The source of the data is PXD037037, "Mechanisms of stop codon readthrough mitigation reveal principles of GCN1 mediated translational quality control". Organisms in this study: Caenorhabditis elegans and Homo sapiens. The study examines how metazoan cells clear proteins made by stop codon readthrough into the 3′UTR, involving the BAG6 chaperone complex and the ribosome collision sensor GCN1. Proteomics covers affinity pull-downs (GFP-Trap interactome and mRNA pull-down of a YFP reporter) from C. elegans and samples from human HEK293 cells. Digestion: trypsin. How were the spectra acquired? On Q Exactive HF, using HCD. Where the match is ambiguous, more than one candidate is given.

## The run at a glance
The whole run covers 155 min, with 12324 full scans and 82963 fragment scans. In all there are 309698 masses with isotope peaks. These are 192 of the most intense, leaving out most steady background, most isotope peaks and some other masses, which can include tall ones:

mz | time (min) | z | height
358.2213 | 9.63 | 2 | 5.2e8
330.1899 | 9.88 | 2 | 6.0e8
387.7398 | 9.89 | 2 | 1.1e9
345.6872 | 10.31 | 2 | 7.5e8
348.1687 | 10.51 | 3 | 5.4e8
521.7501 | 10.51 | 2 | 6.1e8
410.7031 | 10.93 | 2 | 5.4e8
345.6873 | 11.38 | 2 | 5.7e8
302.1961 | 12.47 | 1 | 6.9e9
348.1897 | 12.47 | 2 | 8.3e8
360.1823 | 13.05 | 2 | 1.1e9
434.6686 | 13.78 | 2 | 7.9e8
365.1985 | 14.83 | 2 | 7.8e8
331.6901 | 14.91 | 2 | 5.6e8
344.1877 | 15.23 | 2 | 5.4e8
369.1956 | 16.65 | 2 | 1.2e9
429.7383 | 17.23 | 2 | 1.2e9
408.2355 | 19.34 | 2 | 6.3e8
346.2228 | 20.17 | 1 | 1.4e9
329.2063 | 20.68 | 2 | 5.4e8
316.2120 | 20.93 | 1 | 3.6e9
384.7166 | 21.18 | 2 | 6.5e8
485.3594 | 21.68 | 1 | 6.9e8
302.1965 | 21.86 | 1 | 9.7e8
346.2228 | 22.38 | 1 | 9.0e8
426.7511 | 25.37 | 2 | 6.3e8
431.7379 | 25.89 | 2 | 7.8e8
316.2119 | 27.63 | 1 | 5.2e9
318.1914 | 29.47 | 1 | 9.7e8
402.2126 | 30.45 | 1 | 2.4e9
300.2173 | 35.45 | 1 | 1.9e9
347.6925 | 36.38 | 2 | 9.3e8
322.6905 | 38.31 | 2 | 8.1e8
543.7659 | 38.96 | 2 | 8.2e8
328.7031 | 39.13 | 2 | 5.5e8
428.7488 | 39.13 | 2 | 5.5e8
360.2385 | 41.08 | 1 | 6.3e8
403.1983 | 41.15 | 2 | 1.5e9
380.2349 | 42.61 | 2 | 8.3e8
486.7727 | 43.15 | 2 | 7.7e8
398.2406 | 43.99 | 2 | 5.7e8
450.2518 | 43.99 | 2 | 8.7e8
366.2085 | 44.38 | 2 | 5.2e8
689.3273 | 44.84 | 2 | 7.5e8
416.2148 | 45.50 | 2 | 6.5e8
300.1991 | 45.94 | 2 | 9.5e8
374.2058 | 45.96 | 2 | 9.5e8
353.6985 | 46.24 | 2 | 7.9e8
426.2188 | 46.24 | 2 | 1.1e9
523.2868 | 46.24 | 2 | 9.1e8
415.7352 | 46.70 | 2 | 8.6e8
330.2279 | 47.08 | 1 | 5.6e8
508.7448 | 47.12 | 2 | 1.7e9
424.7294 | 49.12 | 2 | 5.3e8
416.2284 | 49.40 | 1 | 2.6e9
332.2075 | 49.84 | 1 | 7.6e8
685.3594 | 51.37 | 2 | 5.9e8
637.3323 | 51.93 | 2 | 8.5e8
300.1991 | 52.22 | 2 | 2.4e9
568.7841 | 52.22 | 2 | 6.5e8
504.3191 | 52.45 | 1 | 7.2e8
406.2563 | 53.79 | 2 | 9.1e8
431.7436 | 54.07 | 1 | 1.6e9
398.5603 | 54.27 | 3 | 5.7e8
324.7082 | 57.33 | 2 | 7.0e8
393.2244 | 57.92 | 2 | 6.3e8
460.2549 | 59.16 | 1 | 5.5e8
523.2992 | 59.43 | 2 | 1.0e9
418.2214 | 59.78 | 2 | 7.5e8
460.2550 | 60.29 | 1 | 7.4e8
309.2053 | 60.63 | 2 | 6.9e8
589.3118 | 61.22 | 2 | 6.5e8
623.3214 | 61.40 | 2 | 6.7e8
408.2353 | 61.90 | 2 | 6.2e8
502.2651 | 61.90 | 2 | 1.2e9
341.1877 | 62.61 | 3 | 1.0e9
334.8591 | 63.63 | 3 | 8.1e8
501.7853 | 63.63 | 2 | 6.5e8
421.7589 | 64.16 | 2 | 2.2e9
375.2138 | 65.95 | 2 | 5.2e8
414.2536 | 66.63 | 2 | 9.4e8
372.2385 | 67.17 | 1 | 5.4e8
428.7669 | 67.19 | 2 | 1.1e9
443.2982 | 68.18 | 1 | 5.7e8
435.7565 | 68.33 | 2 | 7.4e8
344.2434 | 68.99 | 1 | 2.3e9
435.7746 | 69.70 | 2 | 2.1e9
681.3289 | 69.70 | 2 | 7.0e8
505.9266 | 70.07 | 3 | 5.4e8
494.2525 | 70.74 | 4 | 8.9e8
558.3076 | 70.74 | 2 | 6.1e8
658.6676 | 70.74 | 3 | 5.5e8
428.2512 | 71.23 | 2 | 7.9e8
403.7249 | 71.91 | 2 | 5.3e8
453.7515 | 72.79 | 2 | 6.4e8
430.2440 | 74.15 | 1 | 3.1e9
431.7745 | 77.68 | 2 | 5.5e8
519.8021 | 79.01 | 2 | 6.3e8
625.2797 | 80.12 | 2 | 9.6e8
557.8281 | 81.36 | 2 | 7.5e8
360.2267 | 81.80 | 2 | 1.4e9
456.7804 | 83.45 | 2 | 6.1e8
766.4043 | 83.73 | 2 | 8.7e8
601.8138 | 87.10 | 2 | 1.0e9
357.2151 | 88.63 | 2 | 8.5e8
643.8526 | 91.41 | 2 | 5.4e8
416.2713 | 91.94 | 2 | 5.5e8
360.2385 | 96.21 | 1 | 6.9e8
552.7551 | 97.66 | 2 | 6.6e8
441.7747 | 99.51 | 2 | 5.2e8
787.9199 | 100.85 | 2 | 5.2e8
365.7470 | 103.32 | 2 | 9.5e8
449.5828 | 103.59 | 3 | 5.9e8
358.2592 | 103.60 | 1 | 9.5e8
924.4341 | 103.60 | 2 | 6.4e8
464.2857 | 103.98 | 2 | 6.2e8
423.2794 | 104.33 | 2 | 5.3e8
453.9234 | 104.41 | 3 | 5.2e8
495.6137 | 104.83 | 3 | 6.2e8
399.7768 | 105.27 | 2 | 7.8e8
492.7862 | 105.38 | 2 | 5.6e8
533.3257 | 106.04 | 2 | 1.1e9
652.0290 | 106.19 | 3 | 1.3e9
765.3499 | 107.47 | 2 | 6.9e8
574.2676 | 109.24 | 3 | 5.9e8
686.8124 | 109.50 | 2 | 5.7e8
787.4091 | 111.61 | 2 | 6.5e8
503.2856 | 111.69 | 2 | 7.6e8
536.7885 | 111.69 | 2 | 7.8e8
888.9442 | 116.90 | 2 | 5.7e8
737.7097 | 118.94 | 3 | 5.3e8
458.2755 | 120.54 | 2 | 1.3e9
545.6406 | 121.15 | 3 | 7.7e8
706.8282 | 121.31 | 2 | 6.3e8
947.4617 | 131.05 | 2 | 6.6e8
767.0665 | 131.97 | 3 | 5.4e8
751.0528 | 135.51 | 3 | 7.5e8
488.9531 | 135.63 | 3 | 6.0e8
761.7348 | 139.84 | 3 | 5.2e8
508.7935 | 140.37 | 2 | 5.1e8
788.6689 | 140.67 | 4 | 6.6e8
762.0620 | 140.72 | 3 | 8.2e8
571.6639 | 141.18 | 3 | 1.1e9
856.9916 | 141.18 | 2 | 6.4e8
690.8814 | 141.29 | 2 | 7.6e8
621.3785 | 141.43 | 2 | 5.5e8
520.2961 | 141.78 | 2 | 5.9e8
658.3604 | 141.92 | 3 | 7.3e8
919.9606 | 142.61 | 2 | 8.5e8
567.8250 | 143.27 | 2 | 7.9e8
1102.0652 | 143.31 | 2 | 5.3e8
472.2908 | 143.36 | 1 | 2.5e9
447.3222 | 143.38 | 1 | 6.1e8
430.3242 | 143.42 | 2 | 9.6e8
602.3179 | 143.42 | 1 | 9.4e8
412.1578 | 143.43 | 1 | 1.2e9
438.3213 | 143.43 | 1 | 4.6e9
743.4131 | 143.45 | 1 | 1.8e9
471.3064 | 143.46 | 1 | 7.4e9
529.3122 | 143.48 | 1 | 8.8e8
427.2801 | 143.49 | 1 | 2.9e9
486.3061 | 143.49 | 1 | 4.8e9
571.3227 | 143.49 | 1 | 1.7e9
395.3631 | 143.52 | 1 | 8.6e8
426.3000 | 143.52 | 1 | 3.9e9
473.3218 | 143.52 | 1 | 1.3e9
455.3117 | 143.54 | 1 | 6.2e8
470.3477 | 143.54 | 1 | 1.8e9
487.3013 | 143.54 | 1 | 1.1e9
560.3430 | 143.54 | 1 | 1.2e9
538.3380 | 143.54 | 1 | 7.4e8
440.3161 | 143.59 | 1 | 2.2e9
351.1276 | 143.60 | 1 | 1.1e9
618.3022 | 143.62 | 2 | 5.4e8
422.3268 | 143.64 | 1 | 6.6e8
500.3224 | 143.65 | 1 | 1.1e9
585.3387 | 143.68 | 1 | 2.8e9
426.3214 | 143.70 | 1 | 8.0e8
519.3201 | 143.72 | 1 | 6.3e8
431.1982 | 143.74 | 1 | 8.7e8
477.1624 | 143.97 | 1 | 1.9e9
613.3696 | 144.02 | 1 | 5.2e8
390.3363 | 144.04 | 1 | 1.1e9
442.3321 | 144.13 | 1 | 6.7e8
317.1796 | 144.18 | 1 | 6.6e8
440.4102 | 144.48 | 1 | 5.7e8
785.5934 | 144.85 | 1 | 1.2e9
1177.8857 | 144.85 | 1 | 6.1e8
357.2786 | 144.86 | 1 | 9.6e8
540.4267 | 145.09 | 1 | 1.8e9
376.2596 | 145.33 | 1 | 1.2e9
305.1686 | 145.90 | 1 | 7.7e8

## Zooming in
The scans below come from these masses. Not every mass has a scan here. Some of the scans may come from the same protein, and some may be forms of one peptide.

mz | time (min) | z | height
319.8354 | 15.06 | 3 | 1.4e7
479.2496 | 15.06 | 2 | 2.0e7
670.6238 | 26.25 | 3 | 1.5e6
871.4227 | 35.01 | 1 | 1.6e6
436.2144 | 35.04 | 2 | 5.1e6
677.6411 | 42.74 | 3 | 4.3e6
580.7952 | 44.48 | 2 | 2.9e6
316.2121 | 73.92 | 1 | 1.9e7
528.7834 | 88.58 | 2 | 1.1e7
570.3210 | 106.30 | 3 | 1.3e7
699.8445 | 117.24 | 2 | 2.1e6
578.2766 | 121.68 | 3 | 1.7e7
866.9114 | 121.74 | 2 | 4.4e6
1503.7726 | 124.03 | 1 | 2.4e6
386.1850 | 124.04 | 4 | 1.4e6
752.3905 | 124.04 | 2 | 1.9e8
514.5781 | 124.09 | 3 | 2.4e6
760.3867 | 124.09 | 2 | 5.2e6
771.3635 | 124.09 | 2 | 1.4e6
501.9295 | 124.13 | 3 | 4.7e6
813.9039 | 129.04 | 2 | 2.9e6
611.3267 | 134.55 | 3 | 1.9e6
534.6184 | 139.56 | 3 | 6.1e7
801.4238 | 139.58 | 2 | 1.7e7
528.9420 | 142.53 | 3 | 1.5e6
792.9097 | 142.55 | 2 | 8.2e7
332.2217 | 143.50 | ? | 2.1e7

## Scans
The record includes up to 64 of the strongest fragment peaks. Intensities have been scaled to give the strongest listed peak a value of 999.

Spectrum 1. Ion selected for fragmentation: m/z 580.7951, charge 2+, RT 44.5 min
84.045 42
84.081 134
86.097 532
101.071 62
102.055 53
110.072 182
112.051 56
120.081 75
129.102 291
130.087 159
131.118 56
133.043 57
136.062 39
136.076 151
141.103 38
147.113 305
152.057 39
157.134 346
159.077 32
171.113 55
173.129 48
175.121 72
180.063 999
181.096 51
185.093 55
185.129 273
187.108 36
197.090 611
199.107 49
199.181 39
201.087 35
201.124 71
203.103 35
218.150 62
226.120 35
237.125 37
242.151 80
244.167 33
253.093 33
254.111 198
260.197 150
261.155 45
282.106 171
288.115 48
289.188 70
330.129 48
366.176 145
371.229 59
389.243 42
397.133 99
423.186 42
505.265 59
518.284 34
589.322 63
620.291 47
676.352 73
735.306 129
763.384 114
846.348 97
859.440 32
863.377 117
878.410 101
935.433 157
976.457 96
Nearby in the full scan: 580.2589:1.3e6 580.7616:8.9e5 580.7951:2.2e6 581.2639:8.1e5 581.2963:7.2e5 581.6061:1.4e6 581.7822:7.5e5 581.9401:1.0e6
Top candidate: ALLQDDSEAAK (0.99)
Ion assignments:
immonium L/I 86.097
a2 157.134
y1 147.113
y1-H2O 129.102
b2 185.129
y1-NH3 130.087
immonium K-NH3 84.081
y7 735.306
y8 863.377
y8-NH3 846.348
y9 976.457
y2-NH3 201.124
y3 289.188
y2 218.150
immonium Q 101.071
y5 505.265
immonium E 102.055
y6 620.291
y8-H2O^2+ 423.186
immonium E-H2O 84.045

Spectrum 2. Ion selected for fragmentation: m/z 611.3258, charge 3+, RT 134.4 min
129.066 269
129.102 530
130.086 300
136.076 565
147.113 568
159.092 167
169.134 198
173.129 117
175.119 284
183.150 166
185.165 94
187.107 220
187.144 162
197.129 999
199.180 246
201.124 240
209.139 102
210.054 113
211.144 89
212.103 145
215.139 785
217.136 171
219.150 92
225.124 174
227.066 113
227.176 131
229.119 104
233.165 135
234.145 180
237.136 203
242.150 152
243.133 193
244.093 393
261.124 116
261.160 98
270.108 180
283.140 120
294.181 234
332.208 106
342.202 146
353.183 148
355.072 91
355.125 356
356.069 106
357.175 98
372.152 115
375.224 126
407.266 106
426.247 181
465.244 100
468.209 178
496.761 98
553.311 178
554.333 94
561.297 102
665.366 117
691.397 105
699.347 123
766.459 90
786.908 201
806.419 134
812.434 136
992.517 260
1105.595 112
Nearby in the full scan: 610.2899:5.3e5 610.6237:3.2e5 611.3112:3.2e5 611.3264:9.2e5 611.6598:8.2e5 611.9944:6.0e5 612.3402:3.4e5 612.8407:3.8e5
Top candidate: EIQDQLIK(cm)DHFLFK (0.75)
Ion assignments:
a2 215.139
y1 147.113
y1-H2O 129.102
y1-NH3 130.086
y7 992.517
y2 294.181
y12-NH3^2+ 786.908
b2 243.133
y8^2+ 553.311
b4-H2O 468.209
b2-H2O 225.124
b3-H2O 353.183
y6 806.419
y10-NH3^2+ 665.366
internal-QDQ 372.152
y8 1105.595
y3 407.266
y5 691.397
internal-IQD 357.175
y7^2+ 496.761
y4 554.333

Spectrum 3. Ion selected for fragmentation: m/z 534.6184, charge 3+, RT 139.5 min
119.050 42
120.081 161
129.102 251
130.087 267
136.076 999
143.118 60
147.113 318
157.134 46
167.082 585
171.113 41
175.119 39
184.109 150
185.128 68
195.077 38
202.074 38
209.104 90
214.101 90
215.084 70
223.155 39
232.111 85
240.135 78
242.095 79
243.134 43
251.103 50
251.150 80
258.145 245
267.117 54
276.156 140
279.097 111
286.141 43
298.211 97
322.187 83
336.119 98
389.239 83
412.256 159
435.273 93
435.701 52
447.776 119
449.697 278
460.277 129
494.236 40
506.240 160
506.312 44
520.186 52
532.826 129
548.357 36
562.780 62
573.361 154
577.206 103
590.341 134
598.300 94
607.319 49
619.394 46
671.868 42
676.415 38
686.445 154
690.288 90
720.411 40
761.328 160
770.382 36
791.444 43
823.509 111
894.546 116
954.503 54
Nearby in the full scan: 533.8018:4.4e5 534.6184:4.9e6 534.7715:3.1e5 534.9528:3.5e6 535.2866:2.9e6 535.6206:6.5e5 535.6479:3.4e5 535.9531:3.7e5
Top candidate: QMYDGIAHLIALEK (0.99)
Ion assignments:
immonium Y 136.076
y1 147.113
b8-H2O^2+ 449.697
y1-NH3 130.087
y1-H2O 129.102
y2-H2O 258.145
b9-H2O^2+ 506.240
b7-H2O 761.328
y7^2+ 412.256
y6 686.445
y5 573.361
y2 276.156
y11^2+ 590.341
y4 460.277
y10^2+ 532.826
y8^2+ 447.776
y8 894.546
internal-YD 279.097
y7 823.509
b5-H2O 577.206
internal-YDG 336.119
internal-LIA 298.211
b11-H2O^2+ 598.300
internal-IAHL 435.273
b6-H2O 690.288
internal-AH 209.104
a2 232.111
y3 389.239
internal-IAH 322.187
internal-HL 251.150
b2-H2O 242.095
internal-IA 185.128
b10-H2O^2+ 562.780
internal-GI-CO 143.118
b4-H2O 520.186
internal-YD-CO 251.103
internal-IA-CO 157.134
internal-LE 243.134
internal-DGI 286.141
y12^2+ 671.868
internal-GI 171.113
internal-HL-CO 223.155

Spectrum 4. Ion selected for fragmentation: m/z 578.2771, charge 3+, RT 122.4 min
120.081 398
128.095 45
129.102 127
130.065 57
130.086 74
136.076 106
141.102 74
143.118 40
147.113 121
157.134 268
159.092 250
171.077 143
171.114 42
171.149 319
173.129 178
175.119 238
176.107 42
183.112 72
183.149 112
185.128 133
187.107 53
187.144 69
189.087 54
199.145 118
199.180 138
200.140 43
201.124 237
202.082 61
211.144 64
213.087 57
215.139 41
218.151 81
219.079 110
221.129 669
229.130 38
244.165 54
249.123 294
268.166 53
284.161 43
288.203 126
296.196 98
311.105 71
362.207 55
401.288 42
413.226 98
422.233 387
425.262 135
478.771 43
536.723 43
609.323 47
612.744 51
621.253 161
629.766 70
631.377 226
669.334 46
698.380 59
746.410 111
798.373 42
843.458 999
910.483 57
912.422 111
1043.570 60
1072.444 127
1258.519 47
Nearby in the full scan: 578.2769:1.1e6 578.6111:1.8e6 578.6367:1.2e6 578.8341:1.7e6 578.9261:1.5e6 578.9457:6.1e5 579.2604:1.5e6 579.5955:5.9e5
Top candidate: TFLIWC(cam)NEEDHLR (0.99)
Ion assignments:
a2 221.129
immonium F 120.081
b2 249.123
immonium W 159.092
y1 175.119
y9-NH3^2+ 621.253
y3 425.262
y8 1072.444
y2 288.203
y7 912.422
y9^2+ 629.766
b3 362.207
y9 1258.519
y5 669.334
y8^2+ 536.723
y6 798.373
Probable second peptide in the scan: LSIPDTEILR, 2+, precursor 578.83. Ions: b2 201.124, y3 401.288, y5 631.377, y7 843.458, y9 1043.570

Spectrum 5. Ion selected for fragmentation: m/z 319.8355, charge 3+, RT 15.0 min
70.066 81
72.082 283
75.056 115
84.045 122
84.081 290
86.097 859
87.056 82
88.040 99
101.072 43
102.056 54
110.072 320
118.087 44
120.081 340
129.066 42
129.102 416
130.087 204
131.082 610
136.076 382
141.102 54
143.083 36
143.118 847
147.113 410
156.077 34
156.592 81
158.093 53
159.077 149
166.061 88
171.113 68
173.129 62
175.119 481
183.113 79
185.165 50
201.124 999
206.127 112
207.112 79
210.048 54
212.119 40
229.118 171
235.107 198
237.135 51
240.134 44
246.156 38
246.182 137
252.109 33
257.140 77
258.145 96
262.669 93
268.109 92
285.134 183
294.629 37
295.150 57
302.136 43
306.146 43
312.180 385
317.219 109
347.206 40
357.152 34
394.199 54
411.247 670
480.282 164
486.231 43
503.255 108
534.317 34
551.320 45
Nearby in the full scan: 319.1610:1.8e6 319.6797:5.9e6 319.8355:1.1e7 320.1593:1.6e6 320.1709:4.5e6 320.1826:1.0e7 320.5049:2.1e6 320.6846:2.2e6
Top candidate: GIFHNNQK (0.85)
Ion assignments:
immonium L/I 86.097
a2 143.118
y1-H2O 129.102
y1 147.113
immonium F 120.081
immonium H 110.072
immonium K-NH3 84.081
y1-NH3 130.087
immonium Q-NH3 84.045
y4 503.255
y2-NH3 258.145
immonium N 87.056
b2 171.113
y6^2+ 394.199
immonium Q 101.072
y4-NH3 486.231
internal-NNQ 357.152

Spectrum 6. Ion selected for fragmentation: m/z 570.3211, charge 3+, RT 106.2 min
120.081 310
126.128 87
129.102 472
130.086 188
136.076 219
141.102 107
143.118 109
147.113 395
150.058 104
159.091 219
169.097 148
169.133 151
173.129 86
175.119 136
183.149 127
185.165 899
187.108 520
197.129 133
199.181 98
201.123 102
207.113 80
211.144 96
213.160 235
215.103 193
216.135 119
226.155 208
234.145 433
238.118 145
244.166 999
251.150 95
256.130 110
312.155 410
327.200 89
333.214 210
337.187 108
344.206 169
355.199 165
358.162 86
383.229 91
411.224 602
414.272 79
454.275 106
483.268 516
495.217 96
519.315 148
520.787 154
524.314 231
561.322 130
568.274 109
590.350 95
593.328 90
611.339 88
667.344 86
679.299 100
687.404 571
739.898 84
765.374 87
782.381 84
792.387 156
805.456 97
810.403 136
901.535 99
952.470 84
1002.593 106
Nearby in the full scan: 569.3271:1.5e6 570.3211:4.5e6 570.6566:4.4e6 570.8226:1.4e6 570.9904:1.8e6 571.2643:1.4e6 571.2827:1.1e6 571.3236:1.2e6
Top candidate: VLEDLHTTIPASVVSK (0.99)
Ion assignments:
a2 185.165
y7 687.404
y1-H2O 129.102
y2 234.145
y1 147.113
b2 213.160
y3 333.214
y1-NH3 130.086
y7^2+ 344.206
internal-PASV 355.199
y5 519.315
internal-PAS-H2O 238.118
y11-H2O^2+ 561.322
y2-H2O 216.135
internal-PAS 256.130
y10 1002.593
y9 901.535
internal-EDLH 495.217
y6 590.350
internal-TIPA 383.229
internal-LED 358.162
y14-H2O^2+ 739.898
y4-H2O 414.272

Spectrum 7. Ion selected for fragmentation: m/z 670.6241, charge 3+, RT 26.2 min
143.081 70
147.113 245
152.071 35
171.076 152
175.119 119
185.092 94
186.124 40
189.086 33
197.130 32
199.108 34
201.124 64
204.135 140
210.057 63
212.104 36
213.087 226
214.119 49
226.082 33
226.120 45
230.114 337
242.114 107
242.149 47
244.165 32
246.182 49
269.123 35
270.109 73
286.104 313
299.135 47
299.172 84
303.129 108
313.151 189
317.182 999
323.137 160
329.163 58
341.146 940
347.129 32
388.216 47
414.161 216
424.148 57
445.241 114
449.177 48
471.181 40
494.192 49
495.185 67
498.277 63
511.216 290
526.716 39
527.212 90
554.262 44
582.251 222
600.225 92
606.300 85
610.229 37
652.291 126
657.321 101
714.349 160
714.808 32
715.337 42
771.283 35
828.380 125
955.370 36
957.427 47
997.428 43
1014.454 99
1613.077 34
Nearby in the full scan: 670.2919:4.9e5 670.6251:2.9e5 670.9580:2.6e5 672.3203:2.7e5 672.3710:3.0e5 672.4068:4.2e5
Top candidate: unidentified

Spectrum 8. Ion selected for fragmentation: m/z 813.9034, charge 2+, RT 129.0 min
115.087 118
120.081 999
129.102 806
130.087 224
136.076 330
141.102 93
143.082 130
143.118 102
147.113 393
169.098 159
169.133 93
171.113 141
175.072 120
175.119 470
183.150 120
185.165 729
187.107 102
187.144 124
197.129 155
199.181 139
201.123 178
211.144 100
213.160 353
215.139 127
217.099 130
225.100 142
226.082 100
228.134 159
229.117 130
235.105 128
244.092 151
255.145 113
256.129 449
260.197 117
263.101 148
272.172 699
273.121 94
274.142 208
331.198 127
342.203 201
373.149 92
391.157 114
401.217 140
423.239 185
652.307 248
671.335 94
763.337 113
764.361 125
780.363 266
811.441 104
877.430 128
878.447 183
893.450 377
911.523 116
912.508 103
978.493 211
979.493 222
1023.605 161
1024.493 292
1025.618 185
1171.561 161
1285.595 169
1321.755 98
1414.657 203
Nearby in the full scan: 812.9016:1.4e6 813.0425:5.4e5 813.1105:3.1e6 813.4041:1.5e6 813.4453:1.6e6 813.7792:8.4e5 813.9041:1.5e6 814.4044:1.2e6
Top candidate: VIENFMIQGGDFTR (0.99)
Ion assignments:
immonium F 120.081
a2 185.165
y1 175.119
y8 893.450
b2 213.160
y9 1024.493
y7 780.363
y6 652.307
y12 1414.657
b3 342.203
y3 423.239
y11 1285.595
y10 1171.561
y13^2+ 764.361
y7-NH3 763.337

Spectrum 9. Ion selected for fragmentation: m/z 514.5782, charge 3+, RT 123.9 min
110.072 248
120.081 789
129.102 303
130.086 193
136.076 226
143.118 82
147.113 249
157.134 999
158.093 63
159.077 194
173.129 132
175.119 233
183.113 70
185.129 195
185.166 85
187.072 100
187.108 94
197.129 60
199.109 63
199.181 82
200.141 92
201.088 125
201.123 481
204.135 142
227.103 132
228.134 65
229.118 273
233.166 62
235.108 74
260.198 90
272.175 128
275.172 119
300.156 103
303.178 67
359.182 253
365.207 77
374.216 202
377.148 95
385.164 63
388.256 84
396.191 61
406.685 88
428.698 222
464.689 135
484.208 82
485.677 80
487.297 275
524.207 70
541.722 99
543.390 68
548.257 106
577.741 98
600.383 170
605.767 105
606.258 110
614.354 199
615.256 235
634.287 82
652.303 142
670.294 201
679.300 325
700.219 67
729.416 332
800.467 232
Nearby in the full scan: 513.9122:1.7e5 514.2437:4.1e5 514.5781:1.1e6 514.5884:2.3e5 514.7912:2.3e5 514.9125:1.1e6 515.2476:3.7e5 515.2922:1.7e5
Top candidate: AIFDNITDPELAGK + a calcium ion in place of two protons (+37.947 Da) (site open) (0.90)
Ion assignments:
a2 157.134
immonium F 120.081
y12^2+ 679.300
y1-H2O 129.102
y1 147.113
y12-H2O^2+ 670.294
b2 185.129
y1-NH3 130.086
y6 652.303
y2 204.135
y3 275.172
y10^2+ 548.257
y11^2+ 605.767
internal-FDN 377.148
y2-NH3 187.108
y4 388.256
y6-H2O 634.287

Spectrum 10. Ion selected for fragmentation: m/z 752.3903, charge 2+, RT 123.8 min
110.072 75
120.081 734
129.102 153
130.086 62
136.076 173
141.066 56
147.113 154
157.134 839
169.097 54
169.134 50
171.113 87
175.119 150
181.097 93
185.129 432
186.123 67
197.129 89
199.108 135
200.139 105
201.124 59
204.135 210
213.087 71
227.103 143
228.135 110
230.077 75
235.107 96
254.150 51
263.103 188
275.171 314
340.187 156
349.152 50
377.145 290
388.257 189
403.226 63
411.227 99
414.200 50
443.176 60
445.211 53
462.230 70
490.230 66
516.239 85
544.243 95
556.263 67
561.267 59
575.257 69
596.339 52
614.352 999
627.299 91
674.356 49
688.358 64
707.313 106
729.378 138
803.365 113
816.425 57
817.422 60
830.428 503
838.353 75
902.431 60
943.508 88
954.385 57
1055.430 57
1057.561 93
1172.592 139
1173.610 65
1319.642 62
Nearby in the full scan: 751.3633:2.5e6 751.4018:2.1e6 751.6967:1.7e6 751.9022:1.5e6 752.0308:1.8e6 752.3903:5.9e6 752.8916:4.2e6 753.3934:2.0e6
Compared with scan 9, this peptide measures about 37.95 Da lighter. Recurring here: that scan's b2, y1, y2, y3 and y4. Shifted by that mass: scan 9's y6 to 614.352.
Top candidate: AIFDNITDPELAGK (0.99)
Ion assignments:
y6 614.352
a2 157.134
immonium F 120.081
y8 830.428
b2 185.129
y3 275.171
internal-FDN 377.145
y2 204.135
y4 388.257
internal-FD 263.103
internal-PEL 340.187
y1 147.113
y1-H2O 129.102
internal-PE 227.103
y11 1172.592
y7 729.378
internal-PE-CO 199.108
internal-NI 228.135
internal-NI-CO 200.139
internal-PELA 411.227
internal-FD-CO 235.107
b5-NH3 544.243
y10 1057.561
y9 943.508
internal-DN 230.077
internal-DP 213.087
y2-H2O 186.123
internal-IFDN 490.230
y12 1319.642
y1-NH3 130.086
internal-TDPE 443.176
b5 561.267
y6-H2O 596.339
b6 674.356

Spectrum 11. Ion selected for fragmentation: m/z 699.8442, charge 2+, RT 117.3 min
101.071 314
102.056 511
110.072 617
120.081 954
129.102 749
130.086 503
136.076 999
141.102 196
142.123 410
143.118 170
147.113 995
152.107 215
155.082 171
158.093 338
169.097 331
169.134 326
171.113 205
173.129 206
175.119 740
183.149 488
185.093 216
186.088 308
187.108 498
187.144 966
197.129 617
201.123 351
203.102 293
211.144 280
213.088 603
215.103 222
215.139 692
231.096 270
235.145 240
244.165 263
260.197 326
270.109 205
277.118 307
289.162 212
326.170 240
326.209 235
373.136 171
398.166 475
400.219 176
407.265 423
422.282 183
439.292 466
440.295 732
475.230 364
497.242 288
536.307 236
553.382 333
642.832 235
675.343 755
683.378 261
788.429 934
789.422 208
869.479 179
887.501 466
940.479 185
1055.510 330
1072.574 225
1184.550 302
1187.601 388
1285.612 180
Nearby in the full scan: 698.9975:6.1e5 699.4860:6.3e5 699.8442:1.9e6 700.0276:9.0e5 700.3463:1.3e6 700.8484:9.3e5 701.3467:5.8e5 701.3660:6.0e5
Top candidate: LTEDEQFEFLK (0.99)
Ion assignments:
y1 147.113
a2 187.144
immonium F 120.081
y1-H2O 129.102
b2 215.139
b2-H2O 197.129
immonium E 102.056
y1-NH3 130.086
y3 407.265
y8 1055.510
y2 260.197
immonium Q 101.071
y9 1184.550
y5 683.378
b3-H2O 326.170
y4 536.307
y7 940.479
internal-DEQ 373.136

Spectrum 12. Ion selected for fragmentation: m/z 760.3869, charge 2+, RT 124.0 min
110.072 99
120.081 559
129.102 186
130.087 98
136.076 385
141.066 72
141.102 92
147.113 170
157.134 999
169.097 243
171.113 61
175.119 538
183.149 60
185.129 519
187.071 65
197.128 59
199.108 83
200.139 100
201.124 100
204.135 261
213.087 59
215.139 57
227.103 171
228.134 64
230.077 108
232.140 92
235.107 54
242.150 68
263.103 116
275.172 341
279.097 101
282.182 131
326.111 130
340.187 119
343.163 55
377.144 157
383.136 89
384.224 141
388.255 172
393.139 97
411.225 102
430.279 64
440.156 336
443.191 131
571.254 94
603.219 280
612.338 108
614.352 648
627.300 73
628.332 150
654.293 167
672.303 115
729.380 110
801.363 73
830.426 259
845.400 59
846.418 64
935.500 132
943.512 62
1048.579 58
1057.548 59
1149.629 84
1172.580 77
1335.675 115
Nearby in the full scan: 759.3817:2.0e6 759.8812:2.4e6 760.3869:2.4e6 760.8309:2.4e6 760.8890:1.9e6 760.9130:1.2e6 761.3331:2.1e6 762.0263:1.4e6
Top candidate: unknown

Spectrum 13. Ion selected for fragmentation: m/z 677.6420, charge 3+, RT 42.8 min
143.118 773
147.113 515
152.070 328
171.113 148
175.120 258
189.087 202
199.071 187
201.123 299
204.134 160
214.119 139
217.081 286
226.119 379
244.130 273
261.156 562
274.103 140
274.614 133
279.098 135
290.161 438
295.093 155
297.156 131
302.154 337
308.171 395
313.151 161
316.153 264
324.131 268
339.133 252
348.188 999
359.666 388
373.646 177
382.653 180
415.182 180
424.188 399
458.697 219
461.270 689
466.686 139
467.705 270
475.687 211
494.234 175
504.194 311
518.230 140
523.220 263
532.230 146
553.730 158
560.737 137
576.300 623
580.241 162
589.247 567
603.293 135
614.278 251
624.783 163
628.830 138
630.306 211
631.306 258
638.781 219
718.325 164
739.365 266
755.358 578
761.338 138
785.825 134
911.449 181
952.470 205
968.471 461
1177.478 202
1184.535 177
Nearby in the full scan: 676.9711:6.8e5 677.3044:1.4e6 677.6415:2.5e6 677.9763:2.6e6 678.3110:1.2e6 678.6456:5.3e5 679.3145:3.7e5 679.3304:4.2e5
Top candidate: unidentified

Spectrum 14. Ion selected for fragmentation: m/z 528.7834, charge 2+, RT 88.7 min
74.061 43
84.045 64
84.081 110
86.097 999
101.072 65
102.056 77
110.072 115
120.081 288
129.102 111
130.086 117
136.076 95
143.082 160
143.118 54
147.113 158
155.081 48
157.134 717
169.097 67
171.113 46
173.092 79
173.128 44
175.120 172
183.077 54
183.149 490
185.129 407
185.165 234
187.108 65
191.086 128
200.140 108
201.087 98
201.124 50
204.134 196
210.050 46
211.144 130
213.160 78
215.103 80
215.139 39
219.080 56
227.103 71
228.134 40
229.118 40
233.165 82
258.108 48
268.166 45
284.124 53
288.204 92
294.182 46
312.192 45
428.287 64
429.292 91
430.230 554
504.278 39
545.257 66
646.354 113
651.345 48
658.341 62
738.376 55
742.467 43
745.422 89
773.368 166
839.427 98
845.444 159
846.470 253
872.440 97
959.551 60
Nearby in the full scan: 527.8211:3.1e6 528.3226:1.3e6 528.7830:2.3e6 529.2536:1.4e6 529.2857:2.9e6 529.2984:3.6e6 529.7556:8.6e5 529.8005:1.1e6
Top candidate: ALVDLDPEGK (0.99)
Ion assignments:
immonium L/I 86.097
a2 157.134
y4 430.230
b2 185.129
internal-LV-CO 185.165
y2 204.134
y7 773.368
y1 147.113
y1-NH3 130.086
y1-H2O 129.102
immonium K-NH3 84.081
y8 872.440
internal-VD 215.103
internal-LV 213.160
immonium E 102.056
internal-PE 227.103
y5 545.257
y2-NH3 187.108
immonium E-H2O 84.045
y6 658.341
internal-PEG 284.124
internal-DL-CO 201.124
internal-DL 229.118

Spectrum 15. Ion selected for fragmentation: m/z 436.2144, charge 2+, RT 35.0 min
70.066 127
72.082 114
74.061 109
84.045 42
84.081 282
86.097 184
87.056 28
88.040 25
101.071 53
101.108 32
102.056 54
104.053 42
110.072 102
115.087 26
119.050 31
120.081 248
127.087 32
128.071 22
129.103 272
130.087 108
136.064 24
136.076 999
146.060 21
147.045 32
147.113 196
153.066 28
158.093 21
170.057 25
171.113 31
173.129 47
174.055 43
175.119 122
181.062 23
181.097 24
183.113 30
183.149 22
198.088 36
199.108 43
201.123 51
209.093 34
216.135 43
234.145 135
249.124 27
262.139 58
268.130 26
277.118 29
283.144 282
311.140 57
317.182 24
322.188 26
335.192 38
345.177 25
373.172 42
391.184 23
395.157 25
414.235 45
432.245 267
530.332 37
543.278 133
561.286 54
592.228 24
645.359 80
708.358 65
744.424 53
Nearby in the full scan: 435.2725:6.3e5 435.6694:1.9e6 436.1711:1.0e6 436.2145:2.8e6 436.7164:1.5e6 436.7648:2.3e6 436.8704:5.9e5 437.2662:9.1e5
Top candidate: YFEPTSK (0.99)
Ion assignments:
immonium Y 136.076
a2 283.144
immonium K-NH3 84.081
y1-H2O 129.103
y4 432.245
immonium F 120.081
y1 147.113
y2 234.145
y5-H2O 543.278
immonium P 70.066
immonium T 74.061
y1-NH3 130.087
y6 708.358
b2 311.140
immonium E 102.056
y5 561.286
y4-H2O 414.235
internal-PT 199.108
y2-H2O 216.135
immonium E-H2O 84.045
y3 335.192
immonium K 101.108
internal-PT-CO 171.113
internal-FE 277.118
internal-FE-CO 249.124
y3-H2O 317.182
internal-PT-H2O 181.097

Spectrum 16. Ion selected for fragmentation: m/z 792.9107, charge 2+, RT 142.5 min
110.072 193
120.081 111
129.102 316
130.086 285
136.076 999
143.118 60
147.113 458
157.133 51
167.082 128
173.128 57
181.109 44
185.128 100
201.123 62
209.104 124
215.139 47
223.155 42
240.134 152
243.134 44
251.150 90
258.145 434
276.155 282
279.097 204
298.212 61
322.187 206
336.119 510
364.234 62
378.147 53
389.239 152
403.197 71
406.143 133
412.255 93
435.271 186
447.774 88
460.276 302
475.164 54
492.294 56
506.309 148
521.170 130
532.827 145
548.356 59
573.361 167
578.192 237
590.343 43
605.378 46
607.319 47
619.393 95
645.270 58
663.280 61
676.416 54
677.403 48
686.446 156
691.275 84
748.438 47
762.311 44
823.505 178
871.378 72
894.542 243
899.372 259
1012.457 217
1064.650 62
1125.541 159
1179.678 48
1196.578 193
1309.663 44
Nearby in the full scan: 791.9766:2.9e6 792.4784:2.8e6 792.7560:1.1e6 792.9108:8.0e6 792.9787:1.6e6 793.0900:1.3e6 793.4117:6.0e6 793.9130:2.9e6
Compared with scan 3, the neutral mass is about 17.03 Da lighter. Recurring here: that scan's y5, y6, y7, y7^2+, y8, y8^2+, y10^2+ and y11^2+.
Top candidate: (pyro)-QMYDGIAHLIALEK (0.99)
Ion assignments:
immonium Y 136.076
internal-YDG 336.119
y1 147.113
y2-H2O 258.145
y1-H2O 129.102
y4 460.276
y1-NH3 130.086
y2 276.155
b8 899.372
y8 894.542
b5 578.192
b9 1012.457
internal-IAH 322.187
internal-YD 279.097
immonium H 110.072
b11 1196.578
internal-IAHL 435.271
y7 823.505
y5 573.361
b10 1125.541
y6 686.446
y3 389.239
y10^2+ 532.827
b3 406.143
b4 521.170
internal-AH 209.104
internal-IA 185.128
y7^2+ 412.255
internal-HL 251.150
y8^2+ 447.774
b6 691.275
a8 871.378
internal-HLI 364.234
y10 1064.650
internal-LIA 298.212
a6 663.280
a3 378.147
internal-IA-CO 157.133
y11 1179.678
internal-LE-CO 215.139
b7 762.311
internal-LE 243.134
internal-AH-CO 181.109
b12 1309.663
y11^2+ 590.343
internal-HL-CO 223.155

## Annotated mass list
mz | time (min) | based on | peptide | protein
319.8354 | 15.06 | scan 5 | GIFHNNQK | F46H5.3
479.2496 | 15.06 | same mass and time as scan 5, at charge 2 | GIFHNNQK | F46H5.3
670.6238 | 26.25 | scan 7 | not assigned | -
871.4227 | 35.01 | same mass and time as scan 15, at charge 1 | YFEPTSK | hmt-1
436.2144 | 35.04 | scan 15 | YFEPTSK | hmt-1
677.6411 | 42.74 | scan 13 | not assigned | -
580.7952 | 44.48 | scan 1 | ALLQDDSEAAK | far-8
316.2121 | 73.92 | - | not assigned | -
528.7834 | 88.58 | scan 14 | ALVDLDPEGK | F46H5.3
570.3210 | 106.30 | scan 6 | VLEDLHTTIPASVVSK | tank-1
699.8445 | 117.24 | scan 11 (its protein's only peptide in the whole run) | LTEDEQFEFLK | SCP domain-containing protein (Q9N3B8) (rests on one peptide)
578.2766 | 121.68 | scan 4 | TFLIWC(cam)NEEDHLR | F46H5.3
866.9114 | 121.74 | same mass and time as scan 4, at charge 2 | TFLIWC(cam)NEEDHLR | F46H5.3
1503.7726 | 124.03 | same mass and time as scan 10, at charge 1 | AIFDNITDPELAGK | F46H5.3
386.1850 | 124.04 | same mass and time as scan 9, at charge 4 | AIFDNITDPELAGK plus a calcium ion in place of two protons (+37.947 Da), site not determined | F46H5.3
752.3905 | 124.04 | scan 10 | AIFDNITDPELAGK | F46H5.3
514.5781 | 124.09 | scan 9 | AIFDNITDPELAGK with a calcium ion in place of two protons (+37.947 Da); the site is not settled | F46H5.3
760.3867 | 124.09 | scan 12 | not assigned | -
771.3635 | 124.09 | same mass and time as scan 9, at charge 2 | AIFDNITDPELAGK and a calcium ion in place of two protons (+37.947 Da), position not fixed by the fragments | F46H5.3
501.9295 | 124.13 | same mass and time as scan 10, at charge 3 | AIFDNITDPELAGK | F46H5.3
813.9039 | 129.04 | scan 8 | VIENFMIQGGDFTR | cyn-6
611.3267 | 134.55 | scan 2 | EIQDQLIK(cm)DHFLFK (uncertain) | F46H5.3, if the peptide is right
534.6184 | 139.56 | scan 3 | QMYDGIAHLIALEK | F46H5.3
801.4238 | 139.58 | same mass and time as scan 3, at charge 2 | QMYDGIAHLIALEK | F46H5.3
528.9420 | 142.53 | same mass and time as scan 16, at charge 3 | (pyro)-QMYDGIAHLIALEK | F46H5.3
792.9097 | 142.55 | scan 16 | (pyro)-QMYDGIAHLIALEK | F46H5.3
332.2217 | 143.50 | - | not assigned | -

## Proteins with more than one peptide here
- Scans 3, 4, 5, 9, 10, 14 and 16: 5 peptides of Probable arginine kinase F46H5.3 (F46H5.3, Q10454). These scans cover residues 149-158, 194-207, 250-270 and 381-394 of its 396 residues. Scan 2 may belong here too.